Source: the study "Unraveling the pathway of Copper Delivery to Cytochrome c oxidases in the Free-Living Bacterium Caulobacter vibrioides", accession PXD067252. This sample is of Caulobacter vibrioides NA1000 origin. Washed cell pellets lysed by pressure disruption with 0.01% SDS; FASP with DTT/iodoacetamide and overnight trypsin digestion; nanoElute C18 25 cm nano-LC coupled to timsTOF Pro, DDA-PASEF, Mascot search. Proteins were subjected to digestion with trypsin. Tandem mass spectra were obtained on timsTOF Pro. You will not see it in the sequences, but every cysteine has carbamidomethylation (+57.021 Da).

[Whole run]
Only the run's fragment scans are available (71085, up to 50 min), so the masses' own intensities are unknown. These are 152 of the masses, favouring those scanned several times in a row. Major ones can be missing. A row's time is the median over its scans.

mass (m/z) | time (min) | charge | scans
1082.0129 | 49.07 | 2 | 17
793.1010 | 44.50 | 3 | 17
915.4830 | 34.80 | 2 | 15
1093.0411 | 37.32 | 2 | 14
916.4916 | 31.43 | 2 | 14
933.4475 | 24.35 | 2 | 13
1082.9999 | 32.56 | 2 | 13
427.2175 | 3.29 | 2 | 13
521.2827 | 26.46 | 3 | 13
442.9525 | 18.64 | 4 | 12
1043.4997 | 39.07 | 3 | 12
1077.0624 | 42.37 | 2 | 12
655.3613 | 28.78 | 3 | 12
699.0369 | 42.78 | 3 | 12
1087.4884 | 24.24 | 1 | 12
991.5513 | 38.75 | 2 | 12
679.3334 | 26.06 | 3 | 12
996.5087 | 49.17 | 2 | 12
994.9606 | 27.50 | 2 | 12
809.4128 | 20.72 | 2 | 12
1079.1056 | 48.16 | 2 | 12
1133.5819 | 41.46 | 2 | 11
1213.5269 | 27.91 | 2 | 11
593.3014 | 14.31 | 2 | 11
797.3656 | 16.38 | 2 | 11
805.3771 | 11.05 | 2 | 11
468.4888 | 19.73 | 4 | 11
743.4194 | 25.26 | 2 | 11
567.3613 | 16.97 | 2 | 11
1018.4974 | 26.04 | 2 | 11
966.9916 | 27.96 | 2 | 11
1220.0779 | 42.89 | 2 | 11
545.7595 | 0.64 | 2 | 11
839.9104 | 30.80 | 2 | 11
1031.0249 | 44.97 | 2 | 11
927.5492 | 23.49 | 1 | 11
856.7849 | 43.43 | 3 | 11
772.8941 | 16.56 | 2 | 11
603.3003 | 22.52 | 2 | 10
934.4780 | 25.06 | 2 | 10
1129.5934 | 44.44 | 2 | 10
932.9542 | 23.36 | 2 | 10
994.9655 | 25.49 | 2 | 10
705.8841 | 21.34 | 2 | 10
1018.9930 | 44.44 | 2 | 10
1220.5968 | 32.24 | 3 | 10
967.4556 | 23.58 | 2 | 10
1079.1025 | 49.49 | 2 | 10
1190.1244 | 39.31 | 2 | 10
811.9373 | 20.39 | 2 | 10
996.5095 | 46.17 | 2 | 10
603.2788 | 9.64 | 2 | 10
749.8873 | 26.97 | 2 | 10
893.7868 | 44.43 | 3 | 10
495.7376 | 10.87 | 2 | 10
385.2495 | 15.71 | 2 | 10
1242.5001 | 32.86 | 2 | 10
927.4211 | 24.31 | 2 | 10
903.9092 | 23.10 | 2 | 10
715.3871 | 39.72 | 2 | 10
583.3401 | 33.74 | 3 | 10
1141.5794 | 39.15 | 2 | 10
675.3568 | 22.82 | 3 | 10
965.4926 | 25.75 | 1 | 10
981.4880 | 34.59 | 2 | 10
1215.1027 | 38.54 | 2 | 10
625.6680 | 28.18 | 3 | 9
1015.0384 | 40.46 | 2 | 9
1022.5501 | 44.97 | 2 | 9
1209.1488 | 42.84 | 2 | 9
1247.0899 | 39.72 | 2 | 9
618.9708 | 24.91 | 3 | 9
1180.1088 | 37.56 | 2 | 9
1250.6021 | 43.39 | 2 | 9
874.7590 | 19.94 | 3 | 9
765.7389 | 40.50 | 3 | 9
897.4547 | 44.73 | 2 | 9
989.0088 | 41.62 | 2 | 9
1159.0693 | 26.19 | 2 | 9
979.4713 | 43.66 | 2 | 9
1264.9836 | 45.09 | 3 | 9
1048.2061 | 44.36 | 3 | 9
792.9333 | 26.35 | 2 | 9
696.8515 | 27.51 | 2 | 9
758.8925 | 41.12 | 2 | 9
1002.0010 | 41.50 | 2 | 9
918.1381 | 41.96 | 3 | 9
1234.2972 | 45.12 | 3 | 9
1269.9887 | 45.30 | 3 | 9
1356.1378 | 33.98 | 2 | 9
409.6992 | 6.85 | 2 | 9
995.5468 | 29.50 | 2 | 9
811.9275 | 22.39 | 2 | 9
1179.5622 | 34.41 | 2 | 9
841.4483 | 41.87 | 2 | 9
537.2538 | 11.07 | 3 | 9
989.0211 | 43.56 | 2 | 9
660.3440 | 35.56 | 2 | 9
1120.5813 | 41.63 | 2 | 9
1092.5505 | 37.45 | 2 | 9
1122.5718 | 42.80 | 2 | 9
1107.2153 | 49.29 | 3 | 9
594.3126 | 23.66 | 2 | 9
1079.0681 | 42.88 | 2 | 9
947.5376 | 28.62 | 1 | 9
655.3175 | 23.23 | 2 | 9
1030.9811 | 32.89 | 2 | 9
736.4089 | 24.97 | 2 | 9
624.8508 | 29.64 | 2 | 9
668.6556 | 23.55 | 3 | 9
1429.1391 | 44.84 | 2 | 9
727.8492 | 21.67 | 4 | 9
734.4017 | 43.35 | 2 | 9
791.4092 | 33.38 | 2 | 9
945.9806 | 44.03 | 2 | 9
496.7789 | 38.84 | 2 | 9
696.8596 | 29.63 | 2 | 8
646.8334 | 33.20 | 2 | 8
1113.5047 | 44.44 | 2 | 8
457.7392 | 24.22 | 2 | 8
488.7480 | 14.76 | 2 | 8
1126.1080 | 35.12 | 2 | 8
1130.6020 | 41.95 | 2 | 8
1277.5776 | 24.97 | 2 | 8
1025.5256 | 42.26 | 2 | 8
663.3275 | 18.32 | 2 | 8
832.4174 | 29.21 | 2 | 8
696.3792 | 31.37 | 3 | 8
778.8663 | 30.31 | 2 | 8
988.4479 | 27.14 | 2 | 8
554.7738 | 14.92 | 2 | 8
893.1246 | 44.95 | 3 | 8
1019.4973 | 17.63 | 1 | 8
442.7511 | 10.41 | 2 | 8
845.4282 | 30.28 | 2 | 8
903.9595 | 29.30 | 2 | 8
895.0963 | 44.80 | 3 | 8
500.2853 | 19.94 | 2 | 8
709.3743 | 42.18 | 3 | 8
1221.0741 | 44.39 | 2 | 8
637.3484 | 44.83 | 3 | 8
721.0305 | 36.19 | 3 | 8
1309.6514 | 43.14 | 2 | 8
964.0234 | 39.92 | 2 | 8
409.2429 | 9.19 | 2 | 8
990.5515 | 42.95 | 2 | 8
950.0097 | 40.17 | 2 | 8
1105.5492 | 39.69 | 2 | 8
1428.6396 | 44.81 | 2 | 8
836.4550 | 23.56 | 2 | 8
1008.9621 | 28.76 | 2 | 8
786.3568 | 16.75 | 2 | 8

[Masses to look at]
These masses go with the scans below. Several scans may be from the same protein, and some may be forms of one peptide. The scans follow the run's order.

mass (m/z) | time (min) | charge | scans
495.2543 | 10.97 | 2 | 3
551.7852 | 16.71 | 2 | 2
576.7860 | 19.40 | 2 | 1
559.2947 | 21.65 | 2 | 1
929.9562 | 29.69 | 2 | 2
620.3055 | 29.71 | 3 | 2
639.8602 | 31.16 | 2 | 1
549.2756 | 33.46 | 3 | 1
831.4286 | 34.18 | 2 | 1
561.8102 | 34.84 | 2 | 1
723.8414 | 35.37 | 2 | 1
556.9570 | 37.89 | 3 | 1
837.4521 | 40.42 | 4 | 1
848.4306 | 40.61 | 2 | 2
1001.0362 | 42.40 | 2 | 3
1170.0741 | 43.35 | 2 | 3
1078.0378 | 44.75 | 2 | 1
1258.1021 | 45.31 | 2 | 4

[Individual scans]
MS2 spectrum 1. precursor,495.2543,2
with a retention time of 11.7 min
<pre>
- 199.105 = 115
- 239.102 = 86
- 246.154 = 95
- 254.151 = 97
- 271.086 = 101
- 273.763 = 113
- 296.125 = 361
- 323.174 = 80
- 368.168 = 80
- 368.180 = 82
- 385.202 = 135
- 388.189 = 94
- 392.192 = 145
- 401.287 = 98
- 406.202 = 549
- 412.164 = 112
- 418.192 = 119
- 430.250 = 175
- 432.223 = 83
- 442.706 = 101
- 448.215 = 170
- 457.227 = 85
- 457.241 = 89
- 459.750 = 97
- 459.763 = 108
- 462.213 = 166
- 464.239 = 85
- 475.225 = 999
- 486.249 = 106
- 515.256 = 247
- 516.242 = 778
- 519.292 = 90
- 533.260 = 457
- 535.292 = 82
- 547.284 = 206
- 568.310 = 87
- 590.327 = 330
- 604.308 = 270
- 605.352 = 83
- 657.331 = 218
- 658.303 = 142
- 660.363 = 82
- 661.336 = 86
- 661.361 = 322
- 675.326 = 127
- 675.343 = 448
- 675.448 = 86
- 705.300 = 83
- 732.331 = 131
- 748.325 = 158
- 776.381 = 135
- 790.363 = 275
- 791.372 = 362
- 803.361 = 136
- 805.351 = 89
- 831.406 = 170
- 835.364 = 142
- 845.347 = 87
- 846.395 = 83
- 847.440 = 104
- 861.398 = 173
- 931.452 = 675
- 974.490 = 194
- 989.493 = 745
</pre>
Fragment ions: no assignments
Match: no confident match

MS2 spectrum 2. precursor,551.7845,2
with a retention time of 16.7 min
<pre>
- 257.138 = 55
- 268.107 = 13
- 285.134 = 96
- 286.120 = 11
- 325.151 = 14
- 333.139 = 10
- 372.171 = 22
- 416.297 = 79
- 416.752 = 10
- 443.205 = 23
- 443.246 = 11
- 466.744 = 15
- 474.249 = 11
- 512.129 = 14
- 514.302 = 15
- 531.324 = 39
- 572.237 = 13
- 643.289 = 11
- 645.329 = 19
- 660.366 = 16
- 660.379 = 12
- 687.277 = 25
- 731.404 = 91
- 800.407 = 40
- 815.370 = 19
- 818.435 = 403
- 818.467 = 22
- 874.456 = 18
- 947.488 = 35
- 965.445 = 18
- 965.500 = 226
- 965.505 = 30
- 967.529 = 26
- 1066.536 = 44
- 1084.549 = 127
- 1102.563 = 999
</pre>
Fragment ions:
416.297  y3
531.324  y4
660.366  y5
731.404  y6
818.435  y7
965.505  y8
285.134  b2
372.171  b3
443.205  b4
687.277  b6
815.370  b7
514.302  y4-NH3
947.488  y8-H2O
474.249  y8-H2O²⁺
257.138  a2
1102.563  prec
Match: HFSAEDKIR
Match probability: 0.99
Source protein: Transposase (CCNA_00661, A0A0H3C6B3)

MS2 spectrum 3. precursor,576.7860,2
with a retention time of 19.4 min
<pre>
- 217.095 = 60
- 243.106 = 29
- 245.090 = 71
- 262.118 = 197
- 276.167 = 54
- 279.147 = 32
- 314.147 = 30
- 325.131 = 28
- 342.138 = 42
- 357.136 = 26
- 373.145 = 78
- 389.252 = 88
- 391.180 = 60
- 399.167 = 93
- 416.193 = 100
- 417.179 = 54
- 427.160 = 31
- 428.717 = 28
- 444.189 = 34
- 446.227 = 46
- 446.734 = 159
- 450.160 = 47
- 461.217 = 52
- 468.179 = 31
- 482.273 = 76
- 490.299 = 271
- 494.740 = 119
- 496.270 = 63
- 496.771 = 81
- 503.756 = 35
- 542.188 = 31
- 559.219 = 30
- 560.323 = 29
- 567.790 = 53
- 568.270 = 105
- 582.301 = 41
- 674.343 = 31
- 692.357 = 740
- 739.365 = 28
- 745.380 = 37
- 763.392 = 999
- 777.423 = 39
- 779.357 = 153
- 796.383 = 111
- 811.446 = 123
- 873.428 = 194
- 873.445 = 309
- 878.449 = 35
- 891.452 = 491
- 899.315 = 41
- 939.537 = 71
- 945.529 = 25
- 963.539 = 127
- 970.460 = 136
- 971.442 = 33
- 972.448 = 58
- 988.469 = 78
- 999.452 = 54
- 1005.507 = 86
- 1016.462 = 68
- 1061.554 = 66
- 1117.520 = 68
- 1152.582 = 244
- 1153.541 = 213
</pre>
Fragment ions:
276.167  y2
389.252  y3
490.299  y4
692.357  y6
763.392  y7
891.452  y8
446.227  y8²⁺
1005.507  y9
262.118  b2
461.217  b4
674.343  y6-H2O
745.380  y7-H2O
873.445  y8-H2O
988.469  y9-NH3
494.740  y9-NH3²⁺
245.090  b2-NH3
373.145  b3-NH3
444.189  b4-NH3
559.219  b5-NH3
567.790  prec-H2O²⁺
568.270  prec-NH3²⁺
314.147  internal NQA
Match: FNQADSTITR
Match probability: 0.99
Source protein: Sensory/regulatory protein RpfC (CCNA_02752, A0A0H3CD08)

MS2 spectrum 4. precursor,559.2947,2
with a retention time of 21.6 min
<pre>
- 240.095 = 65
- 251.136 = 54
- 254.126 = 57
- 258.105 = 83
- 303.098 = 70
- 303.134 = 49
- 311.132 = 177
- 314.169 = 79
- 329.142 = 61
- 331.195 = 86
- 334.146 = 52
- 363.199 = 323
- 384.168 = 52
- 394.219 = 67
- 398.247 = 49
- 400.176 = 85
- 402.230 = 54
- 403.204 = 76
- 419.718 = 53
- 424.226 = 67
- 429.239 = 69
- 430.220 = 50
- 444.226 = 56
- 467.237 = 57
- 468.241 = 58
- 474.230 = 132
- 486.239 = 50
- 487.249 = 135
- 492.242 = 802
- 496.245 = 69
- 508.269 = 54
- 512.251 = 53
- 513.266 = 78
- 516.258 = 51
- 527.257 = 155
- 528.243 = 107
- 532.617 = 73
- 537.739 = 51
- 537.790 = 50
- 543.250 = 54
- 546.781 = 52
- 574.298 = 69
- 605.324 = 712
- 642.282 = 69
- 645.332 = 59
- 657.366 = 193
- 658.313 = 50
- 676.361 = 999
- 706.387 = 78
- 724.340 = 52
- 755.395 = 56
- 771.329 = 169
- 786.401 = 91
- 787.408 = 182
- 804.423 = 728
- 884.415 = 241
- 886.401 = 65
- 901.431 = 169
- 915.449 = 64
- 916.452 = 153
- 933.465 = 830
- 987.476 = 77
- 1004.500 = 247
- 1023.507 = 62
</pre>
Fragment ions:
363.199  y3
492.242  y4
605.324  y5
676.361  y6
804.423  y7
933.465  y8
467.237  y8²⁺
1004.500  y9
314.169  b3
513.266  b5
755.395  b7
474.230  y4-H2O
915.449  y8-H2O
987.476  y9-NH3
496.245  b5-NH3
Match: LAEQALETSR
Match probability: 0.99
Source protein: Sensory/regulatory protein RpfC (CCNA_02752, A0A0H3CD08)

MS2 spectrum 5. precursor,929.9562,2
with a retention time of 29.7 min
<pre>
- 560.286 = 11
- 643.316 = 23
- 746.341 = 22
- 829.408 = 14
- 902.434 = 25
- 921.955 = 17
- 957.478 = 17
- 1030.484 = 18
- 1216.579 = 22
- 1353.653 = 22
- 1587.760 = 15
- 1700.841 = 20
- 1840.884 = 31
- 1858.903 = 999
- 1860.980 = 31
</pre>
Fragment ions:
560.286  y5
746.341  y7
902.434  y9
1030.484  y10
1216.579  y12
1353.653  y13
1587.760  y15
1700.841  y16
643.316  b6
829.408  b8
957.478  b9
1858.903  prec
Match: SALSFHSVQGVGEAANER
Match probability: 0.90
Source protein: Chaperone protein dnaK (CCNA_01543, A0A0H3C6X4)

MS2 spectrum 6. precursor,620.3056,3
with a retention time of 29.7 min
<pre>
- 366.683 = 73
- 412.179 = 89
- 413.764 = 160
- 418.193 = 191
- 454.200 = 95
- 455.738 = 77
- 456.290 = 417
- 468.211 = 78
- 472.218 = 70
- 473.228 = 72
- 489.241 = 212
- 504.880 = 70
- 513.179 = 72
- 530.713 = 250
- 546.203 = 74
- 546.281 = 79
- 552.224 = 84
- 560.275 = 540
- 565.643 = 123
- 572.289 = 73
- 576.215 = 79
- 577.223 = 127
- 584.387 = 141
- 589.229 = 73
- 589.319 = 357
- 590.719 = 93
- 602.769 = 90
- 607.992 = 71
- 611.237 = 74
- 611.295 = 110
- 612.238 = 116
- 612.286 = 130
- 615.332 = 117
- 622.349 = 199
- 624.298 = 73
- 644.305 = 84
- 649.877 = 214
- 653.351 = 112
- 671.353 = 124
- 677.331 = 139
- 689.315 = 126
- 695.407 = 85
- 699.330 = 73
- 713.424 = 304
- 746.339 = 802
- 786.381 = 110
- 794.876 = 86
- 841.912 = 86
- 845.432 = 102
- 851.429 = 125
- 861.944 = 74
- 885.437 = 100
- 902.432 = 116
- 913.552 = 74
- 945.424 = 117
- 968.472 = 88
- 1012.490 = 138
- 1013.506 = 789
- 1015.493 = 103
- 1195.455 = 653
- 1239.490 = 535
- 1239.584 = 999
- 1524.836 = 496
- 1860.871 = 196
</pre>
The same neutral mass as scan 5, in a different charge state and at about the same time. The peaks in common include scan 5's y5, y7 and y9.
Fragment ions:
489.241  y4
560.275  y5
689.315  y6
746.339  y7
902.432  y9
677.331  y13²⁺
472.218  y4-NH3
1012.490  y10-H2O
841.912  y16-H2O²⁺
Match: SALSFHSVQGVGEAANER
Match probability: 0.90
Source protein: Chaperone protein dnaK (CCNA_01543, A0A0H3C6X4)

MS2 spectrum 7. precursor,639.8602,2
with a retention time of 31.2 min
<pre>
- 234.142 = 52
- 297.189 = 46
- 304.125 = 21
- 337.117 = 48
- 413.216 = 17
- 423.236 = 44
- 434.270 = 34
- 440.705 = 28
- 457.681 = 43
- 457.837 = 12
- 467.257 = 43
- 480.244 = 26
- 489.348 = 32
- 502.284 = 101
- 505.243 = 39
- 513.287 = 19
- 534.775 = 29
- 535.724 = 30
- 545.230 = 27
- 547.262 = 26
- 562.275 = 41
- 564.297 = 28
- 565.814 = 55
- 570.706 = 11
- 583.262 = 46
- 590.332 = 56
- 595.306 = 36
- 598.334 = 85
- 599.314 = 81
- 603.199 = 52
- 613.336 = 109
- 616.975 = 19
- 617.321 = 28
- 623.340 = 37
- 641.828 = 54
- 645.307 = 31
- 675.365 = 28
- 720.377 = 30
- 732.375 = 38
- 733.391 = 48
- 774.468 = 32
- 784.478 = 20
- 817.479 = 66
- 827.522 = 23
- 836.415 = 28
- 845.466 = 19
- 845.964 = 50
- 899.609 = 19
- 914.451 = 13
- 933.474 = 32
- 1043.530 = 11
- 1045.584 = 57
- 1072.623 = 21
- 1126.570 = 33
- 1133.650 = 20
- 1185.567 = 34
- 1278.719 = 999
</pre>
Fragment ions:
234.142  y2
774.468  y8
505.243  b5
562.275  b6
675.365  b7
732.375  b8
845.466  b9
423.236  b9²⁺
1045.584  b11
1278.719  prec
Match: RFGGSGLGLSISK
Match probability: 0.90
Source protein: Sensory/regulatory protein RpfC (CCNA_02752, A0A0H3CD08)

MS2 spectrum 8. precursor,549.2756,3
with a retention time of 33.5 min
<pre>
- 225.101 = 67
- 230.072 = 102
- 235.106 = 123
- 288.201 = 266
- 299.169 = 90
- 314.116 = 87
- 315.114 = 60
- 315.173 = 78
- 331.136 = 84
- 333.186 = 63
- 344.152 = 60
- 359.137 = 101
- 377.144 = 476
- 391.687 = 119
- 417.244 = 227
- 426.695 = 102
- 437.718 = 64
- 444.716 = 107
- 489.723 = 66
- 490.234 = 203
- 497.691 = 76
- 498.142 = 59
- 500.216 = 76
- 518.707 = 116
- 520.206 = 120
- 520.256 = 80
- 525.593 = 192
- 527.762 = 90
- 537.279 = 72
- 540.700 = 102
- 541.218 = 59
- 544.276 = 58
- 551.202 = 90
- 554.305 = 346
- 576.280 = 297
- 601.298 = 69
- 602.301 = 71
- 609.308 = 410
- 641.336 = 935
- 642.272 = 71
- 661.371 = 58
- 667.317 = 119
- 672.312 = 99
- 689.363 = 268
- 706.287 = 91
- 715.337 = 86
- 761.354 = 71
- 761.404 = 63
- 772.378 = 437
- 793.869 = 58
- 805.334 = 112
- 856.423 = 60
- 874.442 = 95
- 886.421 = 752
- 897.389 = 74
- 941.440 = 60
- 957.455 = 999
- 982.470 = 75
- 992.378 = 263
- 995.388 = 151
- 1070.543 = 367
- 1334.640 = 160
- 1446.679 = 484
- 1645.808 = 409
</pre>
Fragment ions:
288.201  y2
417.244  y3
554.305  y4
641.336  y5
772.378  y6
886.421  y7
957.455  y8
1070.543  y9
609.308  y10²⁺
1446.679  y12
525.593  y13³⁺
576.280  b5
689.363  b6
874.442  b8
437.718  b8²⁺
537.279  y4-NH3
715.337  y12-NH3²⁺
856.423  b8-H2O
661.371  a6
1645.808  prec
299.169  internal LAN
377.144  internal NDF
Match: AKNDFLANMSHEIR
Match probability: 0.99
Source protein: Sensory/regulatory protein RpfC (CCNA_02752, A0A0H3CD08)

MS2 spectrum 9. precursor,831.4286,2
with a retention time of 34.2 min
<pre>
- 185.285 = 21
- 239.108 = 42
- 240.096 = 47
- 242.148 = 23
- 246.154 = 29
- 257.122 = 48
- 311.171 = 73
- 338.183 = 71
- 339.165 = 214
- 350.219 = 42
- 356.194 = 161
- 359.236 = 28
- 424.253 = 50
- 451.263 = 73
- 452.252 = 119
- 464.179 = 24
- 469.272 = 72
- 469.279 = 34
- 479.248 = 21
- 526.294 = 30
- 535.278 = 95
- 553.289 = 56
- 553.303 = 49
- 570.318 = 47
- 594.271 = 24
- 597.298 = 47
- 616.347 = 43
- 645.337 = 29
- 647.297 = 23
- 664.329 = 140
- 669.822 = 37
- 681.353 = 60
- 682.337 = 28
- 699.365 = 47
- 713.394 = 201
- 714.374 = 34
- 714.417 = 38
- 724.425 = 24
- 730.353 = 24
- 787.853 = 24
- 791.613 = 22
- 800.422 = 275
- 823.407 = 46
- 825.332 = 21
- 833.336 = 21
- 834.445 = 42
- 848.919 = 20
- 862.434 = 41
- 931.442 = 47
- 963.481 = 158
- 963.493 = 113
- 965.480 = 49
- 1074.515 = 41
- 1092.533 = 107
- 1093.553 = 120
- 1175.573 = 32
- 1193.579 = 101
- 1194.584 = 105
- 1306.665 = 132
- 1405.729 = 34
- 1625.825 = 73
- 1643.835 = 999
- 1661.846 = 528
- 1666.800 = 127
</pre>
Fragment ions:
246.154  y2
359.236  y3
616.347  y5
713.394  y6
800.422  y7
963.493  y8
1092.533  y9
1193.579  y10
597.298  y10²⁺
1306.665  y11
1405.729  y12
257.122  b2
356.194  b3
469.279  b4
570.318  b5
699.365  b6
862.434  b7
1074.515  y9-H2O
1175.573  y10-H2O
240.096  b2-NH3
338.183  b3-H2O
339.165  b3-NH3
451.263  b4-H2O
452.252  b4-NH3
553.303  b5-NH3
681.353  b6-H2O
682.337  b6-NH3
931.442  b8-H2O
1661.846  prec
1194.584  y10 isotope
Match: QQVLTEYSPQELAR
Match probability: 0.99
Source protein: Glycosyltransferase (CCNA_03277, A0A0H3CEG8)

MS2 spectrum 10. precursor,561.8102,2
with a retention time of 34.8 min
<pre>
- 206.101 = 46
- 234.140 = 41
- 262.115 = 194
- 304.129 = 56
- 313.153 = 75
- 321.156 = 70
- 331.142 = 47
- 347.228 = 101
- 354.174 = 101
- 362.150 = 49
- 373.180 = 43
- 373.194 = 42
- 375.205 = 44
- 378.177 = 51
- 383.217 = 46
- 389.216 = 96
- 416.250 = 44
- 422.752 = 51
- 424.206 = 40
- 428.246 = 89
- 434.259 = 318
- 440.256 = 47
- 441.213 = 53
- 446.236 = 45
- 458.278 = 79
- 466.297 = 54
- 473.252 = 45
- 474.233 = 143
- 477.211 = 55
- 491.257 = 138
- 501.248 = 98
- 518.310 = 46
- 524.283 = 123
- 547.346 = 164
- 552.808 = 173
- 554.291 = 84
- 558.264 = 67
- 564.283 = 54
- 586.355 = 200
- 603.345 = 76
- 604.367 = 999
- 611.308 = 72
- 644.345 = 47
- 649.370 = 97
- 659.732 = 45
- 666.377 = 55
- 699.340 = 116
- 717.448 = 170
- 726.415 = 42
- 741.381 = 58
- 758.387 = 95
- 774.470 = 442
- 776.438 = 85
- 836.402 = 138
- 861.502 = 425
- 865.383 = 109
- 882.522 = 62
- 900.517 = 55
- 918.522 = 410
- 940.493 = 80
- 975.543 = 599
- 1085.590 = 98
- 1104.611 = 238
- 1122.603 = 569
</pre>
Fragment ions:
347.228  y3
434.259  y4
547.346  y5
604.367  y6
717.448  y7
774.470  y8
861.502  y9
918.522  y10
975.543  y11
262.115  b3
416.250  y4-H2O
586.355  y6-H2O
900.517  y10-H2O
331.142  b4-H2O
501.248  b6-H2O
558.264  b7-H2O
758.387  b9-H2O
552.808  prec-H2O²⁺
Match: FGGSGLGLSISK
Match probability: 0.99
Source protein: Sensory/regulatory protein RpfC (CCNA_02752, A0A0H3CD08)

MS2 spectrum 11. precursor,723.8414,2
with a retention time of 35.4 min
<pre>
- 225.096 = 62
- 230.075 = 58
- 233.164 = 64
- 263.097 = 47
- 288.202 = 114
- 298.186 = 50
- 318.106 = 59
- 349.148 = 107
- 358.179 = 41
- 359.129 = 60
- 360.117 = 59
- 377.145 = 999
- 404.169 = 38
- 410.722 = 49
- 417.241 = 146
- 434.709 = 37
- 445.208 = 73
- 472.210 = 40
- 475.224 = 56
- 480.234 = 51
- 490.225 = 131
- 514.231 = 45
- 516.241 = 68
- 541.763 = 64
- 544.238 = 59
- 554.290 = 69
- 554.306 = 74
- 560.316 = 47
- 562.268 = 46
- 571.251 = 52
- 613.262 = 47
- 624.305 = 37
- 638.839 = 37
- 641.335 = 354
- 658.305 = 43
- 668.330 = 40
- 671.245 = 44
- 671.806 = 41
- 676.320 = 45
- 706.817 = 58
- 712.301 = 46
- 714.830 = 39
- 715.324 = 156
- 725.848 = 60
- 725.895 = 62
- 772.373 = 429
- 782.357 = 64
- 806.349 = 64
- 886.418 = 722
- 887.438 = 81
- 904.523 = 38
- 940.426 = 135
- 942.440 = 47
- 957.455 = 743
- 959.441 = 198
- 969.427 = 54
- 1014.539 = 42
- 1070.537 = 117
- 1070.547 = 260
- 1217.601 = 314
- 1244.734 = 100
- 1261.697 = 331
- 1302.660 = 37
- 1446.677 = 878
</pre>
Relative to scan 8, the neutral mass is about 199.14 Da lighter. The peaks in common include scan 8's y2, y3, y4, y5, y6, y7, y8 and y9. Shifted by that mass: scan 8's b5 to 377.145 (b3 here), b6 to 490.225 (b4 here).
Fragment ions:
288.202  y2
417.241  y3
554.306  y4
641.335  y5
772.373  y6
886.418  y7
957.455  y8
1070.537  y9
1217.601  y10
230.075  b2
377.145  b3
490.225  b4
806.349  b7
624.305  y5-NH3
434.709  y7-H2O²⁺
940.426  y8-NH3
658.305  y11-NH3²⁺
360.117  b3-NH3
544.238  b5-NH3
349.148  a3
714.830  prec-H2O²⁺
715.324  prec-NH3²⁺
1446.677  prec
225.096  internal SH
Match: NDFLANMSHEIR
Match probability: 0.99
Source protein: Sensory/regulatory protein RpfC (CCNA_02752, A0A0H3CD08)

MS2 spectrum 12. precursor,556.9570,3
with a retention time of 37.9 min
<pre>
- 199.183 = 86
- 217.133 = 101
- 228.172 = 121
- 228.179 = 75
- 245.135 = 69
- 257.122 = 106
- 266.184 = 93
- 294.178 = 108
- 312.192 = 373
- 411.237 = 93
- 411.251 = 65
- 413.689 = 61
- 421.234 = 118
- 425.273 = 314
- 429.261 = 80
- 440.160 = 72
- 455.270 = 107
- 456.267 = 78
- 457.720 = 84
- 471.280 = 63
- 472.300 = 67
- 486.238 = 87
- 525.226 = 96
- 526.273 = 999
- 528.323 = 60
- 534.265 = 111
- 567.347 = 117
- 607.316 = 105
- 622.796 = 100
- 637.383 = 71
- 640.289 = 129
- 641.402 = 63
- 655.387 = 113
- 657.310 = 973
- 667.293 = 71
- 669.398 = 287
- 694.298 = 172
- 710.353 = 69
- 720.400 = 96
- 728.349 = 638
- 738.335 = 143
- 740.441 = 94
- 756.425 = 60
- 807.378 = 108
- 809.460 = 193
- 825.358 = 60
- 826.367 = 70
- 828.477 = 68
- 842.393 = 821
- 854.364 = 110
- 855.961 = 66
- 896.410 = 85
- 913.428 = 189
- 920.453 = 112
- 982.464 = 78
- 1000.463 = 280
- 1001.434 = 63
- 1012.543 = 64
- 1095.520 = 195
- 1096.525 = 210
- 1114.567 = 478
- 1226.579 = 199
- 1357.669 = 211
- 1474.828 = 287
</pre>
Fragment ions:
411.251  y3
526.273  y4
657.310  y5
728.349  y6
842.393  y7
913.428  y8
1000.463  y9
622.796  y11²⁺
312.192  b3
425.273  b4
669.398  b6
756.425  b7
1012.543  b10
1357.669  b13
640.289  y5-NH3
710.353  y6-H2O
825.358  y7-NH3
896.410  y8-NH3
982.464  y9-H2O
1095.520  y10-H2O
1096.525  y10-NH3
1226.579  y11-H2O
294.178  b3-H2O
809.460  b8-H2O
641.402  a6
257.122  internal ANA
455.270  internal PIIM
655.387  internal PIIMLS
Match: TPIIMLSANAMDVHR
Match probability: 0.99
Source protein: Sensory/regulatory protein RpfC (CCNA_02752, A0A0H3CD08)

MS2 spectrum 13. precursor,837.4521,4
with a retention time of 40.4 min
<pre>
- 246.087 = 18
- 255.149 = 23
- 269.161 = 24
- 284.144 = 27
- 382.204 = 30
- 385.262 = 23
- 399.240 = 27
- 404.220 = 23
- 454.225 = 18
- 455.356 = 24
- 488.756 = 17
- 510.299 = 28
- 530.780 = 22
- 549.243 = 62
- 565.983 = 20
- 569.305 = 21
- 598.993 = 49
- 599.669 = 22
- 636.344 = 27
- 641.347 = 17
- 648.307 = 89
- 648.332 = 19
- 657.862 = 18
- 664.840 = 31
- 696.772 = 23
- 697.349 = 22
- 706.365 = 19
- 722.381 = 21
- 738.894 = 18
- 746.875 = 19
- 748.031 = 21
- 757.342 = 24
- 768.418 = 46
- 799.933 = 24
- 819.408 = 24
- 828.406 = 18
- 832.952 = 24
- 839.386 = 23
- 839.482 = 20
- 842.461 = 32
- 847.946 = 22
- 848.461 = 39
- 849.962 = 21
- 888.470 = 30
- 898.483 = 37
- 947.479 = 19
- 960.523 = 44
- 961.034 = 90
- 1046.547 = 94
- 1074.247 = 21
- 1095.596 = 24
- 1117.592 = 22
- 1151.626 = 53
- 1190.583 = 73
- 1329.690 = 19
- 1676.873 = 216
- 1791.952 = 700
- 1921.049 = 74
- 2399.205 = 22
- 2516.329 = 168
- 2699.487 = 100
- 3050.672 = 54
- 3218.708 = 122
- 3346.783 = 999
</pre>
Fragment ions:
385.262  y3
847.946  y16²⁺
1791.952  y17
960.523  y18²⁺
2699.487  y25
3050.672  y28
3218.708  y30
549.243  b6
648.307  b7
947.479  b9
1046.547  b10
664.840  b13²⁺
1117.592  b22²⁺
1095.596  y10-H2O
1676.873  y16-H2O
832.952  prec-H2O⁴⁺
3346.783  prec
399.240  internal VWL
Match: GAPADHVWLVPNAVKPPGVEAQPFAEAGRPIR
Match probability: 0.90
Source protein: Glycosyltransferase (CCNA_03277, A0A0H3CEG8)

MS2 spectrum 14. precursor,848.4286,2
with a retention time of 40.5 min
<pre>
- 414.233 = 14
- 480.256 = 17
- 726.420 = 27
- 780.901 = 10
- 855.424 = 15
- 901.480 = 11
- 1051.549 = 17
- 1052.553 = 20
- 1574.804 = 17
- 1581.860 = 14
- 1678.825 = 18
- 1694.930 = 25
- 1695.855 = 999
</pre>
Fragment ions:
480.256  y4
855.424  y7
1051.549  y9
414.233  b4
1695.855  prec
1052.553  y9 isotope
Match: KLGDCAPVFLDFTRG
Match probability: 0.90
Source protein: tRNA (guanine-N(7)-)-methyltransferase (trmB, B8GX04)

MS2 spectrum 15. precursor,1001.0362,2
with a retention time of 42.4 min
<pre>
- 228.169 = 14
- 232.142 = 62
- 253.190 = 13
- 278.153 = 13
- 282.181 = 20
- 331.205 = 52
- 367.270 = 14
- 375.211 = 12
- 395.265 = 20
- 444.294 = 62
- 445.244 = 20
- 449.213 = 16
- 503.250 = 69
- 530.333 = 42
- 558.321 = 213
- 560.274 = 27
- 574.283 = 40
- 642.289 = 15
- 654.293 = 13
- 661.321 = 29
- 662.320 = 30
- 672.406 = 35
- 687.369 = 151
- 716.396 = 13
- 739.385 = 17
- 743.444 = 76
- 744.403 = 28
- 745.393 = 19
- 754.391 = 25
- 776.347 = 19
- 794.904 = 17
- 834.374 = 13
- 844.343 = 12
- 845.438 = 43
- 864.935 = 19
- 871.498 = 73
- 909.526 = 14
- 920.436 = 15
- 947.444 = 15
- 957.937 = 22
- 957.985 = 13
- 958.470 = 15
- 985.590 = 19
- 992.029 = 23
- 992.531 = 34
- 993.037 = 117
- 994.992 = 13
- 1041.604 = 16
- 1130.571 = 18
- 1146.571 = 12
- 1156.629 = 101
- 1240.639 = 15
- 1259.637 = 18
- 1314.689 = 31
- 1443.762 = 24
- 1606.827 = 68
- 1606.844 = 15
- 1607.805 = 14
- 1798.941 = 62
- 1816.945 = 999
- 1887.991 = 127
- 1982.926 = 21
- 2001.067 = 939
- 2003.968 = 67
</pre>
Fragment ions: no assignments
Match: no peptide assigned
Some peaks fit a peptide that may have been co-isolated: IAPIYEGTNGIQAIDLVGR (2+), giving y2 232.142, b3 282.181, b4 395.265, y4 444.294, y6 672.406, b6 687.369, y7 743.444, b8 845.438, y8 871.498, y10 1041.604

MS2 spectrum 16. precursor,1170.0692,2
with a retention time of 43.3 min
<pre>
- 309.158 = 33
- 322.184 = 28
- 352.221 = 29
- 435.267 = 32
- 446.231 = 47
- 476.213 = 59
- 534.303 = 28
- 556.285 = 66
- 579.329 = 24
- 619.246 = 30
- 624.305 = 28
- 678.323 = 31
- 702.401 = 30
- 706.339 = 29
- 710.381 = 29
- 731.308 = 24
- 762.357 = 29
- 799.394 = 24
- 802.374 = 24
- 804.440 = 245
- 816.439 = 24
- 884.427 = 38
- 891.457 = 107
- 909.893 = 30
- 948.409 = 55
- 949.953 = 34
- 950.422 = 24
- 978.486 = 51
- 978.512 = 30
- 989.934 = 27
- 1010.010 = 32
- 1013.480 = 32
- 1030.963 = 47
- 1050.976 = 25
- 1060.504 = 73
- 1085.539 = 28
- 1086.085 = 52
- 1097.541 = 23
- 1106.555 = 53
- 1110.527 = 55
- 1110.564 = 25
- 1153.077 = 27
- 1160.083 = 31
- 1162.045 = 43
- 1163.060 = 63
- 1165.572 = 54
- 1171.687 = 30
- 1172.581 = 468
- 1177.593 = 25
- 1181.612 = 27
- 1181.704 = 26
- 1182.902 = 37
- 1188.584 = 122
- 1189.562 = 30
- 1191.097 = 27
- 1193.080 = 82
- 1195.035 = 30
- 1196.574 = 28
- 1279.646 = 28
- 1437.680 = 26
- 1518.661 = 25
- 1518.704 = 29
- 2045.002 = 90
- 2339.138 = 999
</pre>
Fragment ions:
322.184  y2
435.267  y3
579.329  y5
804.440  y8
891.457  y9
978.512  y10
1106.555  y11
1177.593  y12
1013.480  y20²⁺
762.357  b7
948.409  b9
1110.527  y22-H2O²⁺
556.285  b5-H2O
1518.661  b15-NH3
2339.138  prec
Match: TLVEMMGGEITAQSSPGAGSLFR
Match probability: 0.99
Source protein: Sensory/regulatory protein RpfC (CCNA_02752, A0A0H3CD08)

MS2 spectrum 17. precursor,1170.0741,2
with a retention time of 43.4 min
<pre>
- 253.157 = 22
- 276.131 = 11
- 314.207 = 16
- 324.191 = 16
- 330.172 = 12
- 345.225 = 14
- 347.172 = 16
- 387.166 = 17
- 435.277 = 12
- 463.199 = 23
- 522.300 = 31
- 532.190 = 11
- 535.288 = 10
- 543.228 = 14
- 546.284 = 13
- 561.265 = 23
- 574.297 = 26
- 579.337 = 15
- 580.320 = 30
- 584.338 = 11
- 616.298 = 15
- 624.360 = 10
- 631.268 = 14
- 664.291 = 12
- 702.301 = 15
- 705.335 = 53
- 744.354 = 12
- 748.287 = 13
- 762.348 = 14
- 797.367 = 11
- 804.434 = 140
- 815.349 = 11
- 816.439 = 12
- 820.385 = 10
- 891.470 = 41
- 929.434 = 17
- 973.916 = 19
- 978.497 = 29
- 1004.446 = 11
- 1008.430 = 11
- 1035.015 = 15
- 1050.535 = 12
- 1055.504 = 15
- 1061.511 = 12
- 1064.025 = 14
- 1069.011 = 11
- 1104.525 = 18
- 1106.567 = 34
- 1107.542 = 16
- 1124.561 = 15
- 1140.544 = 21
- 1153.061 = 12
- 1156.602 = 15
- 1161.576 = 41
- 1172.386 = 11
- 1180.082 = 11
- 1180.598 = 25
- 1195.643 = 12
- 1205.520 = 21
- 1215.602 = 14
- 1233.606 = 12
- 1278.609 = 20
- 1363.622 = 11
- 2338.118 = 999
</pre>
The same precursor as scan 16 and at about the same time. The peaks in common include scan 16's b7, y3, y8, y9, y10 and y11.
Fragment ions:
435.277  y3
522.300  y4
804.434  y8
891.470  y9
978.497  y10
1106.567  y11
314.207  b3
574.297  b5
705.335  b6
762.348  b7
1061.511  b10
1233.606  b12
744.354  b7-H2O
1161.576  prec-NH3²⁺
Match: TLVEMMGGEITAQSSPGAGSLFR
Match probability: 0.99
Source protein: Sensory/regulatory protein RpfC (CCNA_02752, A0A0H3CD08)

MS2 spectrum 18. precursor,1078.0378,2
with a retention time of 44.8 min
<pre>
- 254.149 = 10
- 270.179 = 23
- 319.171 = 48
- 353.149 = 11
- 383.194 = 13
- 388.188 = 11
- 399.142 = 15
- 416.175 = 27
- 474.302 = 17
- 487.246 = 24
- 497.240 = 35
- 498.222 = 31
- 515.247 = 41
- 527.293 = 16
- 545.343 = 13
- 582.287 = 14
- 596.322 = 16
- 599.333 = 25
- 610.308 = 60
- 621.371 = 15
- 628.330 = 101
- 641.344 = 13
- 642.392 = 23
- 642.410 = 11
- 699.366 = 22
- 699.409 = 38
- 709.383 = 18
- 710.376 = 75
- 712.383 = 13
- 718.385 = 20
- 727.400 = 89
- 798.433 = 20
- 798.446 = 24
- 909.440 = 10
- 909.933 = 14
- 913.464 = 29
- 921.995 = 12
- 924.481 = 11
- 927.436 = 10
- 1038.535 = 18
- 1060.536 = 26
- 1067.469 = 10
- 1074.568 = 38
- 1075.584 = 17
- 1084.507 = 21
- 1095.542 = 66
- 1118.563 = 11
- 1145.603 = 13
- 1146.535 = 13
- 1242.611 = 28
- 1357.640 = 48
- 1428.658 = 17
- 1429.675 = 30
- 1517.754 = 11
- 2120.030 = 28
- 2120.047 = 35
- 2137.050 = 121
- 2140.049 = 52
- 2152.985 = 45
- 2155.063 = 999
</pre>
Fragment ions:
474.302  y4
621.371  y5
924.481  y8
1038.535  y10
1095.542  y11
1242.611  y12
1357.640  y13
1428.658  y14
416.175  b4
515.247  b5
628.330  b6
727.400  b7
798.433  b8
913.464  b9
1060.536  b10
718.385  y6-H2O
497.240  b5-H2O
498.222  b5-NH3
709.383  b7-H2O
710.376  b7-NH3
2155.063  prec
Match: QDATVLVADFGGGTSDFSLVR
Match probability: 0.99
Source protein: Chaperone protein dnaK (CCNA_01543, A0A0H3C6X4)

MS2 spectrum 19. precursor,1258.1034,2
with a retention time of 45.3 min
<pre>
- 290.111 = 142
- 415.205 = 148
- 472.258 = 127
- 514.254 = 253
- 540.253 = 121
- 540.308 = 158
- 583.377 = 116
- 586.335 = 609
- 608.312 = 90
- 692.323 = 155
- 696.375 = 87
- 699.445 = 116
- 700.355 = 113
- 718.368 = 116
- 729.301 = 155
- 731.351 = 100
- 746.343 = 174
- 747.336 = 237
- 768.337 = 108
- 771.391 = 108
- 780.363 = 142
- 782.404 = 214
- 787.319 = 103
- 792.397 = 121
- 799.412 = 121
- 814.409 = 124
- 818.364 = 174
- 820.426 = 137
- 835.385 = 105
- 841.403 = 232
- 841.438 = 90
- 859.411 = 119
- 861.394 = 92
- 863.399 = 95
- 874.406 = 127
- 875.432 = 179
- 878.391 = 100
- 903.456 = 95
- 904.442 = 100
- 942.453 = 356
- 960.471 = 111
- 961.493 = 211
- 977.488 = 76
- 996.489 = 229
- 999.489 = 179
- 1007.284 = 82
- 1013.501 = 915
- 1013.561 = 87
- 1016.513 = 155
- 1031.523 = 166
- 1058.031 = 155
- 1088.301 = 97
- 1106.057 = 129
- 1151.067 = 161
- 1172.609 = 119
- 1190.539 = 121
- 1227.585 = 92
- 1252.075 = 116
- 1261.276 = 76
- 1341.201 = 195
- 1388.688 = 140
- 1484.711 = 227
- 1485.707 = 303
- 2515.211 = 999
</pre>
Fragment ions:
586.335  y5
903.456  y8
1484.711  y14
1151.067  y22²⁺
514.254  b5
746.343  b7
859.411  b8
960.471  b9
1031.523  b10
472.258  y4-NH3
700.355  y6-NH3
841.403  b8-H2O
942.453  b9-H2O
1013.501  b10-H2O
2515.211  prec
1485.707  y14 isotope
Match: DVAIDMTLTAPGCPVAGEMPGWVK
Match probability: 0.90
Source protein: FeS assembly SUF system protein (CCNA_01935, A0A0H3C9H0)

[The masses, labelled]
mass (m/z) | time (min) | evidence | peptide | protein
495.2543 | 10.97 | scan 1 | not assigned | -
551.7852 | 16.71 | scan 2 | HFSAEDKIR | Transposase (A0A0H3C6B3)
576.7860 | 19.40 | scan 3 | FNQADSTITR | Sensory/regulatory protein RpfC (A0A0H3CD08)
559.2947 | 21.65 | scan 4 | LAEQALETSR | Sensory/regulatory protein RpfC (A0A0H3CD08)
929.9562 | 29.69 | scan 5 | SALSFHSVQGVGEAANER | Chaperone protein dnaK (A0A0H3C6X4)
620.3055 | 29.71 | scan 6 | SALSFHSVQGVGEAANER | Chaperone protein dnaK (A0A0H3C6X4)
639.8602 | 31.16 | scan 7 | RFGGSGLGLSISK | Sensory/regulatory protein RpfC (A0A0H3CD08)
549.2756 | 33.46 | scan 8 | AKNDFLANMSHEIR | Sensory/regulatory protein RpfC (A0A0H3CD08)
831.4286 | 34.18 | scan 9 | QQVLTEYSPQELAR | Glycosyltransferase (A0A0H3CEG8)
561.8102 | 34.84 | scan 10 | FGGSGLGLSISK | Sensory/regulatory protein RpfC (A0A0H3CD08)
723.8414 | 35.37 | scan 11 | NDFLANMSHEIR | Sensory/regulatory protein RpfC (A0A0H3CD08)
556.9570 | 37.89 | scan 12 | TPIIMLSANAMDVHR | Sensory/regulatory protein RpfC (A0A0H3CD08)
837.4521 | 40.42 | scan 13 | GAPADHVWLVPNAVKPPGVEAQPFAEAGRPIR | Glycosyltransferase (A0A0H3CEG8)
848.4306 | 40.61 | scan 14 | KLGDCAPVFLDFTRG | trmB
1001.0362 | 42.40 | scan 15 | not assigned | -
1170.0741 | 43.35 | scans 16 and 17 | TLVEMMGGEITAQSSPGAGSLFR | Sensory/regulatory protein RpfC (A0A0H3CD08)
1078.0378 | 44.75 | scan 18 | QDATVLVADFGGGTSDFSLVR | Chaperone protein dnaK (A0A0H3C6X4)
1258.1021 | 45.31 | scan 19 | DVAIDMTLTAPGCPVAGEMPGWVK | FeS assembly SUF system protein (A0A0H3C9H0)

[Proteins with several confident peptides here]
- Scans 3, 4, 7, 8, 10, 11, 12, 16 and 17: 8 peptides of Sensory/regulatory protein RpfC (CCNA_02752, A0A0H3CD08). These scans cover residues 183-192, 320-333, 497-542 and 645-659 of its 690 residues.
- Scans 5, 6 and 18: 2 peptides of Chaperone protein dnaK (CCNA_01543, A0A0H3C6X4). These scans cover residues 52-69 and 194-214 of its 446 residues.
- Scans 9 and 13: 2 peptides of Glycosyltransferase (CCNA_03277, A0A0H3CEG8). These scans cover residues 141-172 and 323-336 of its 349 residues.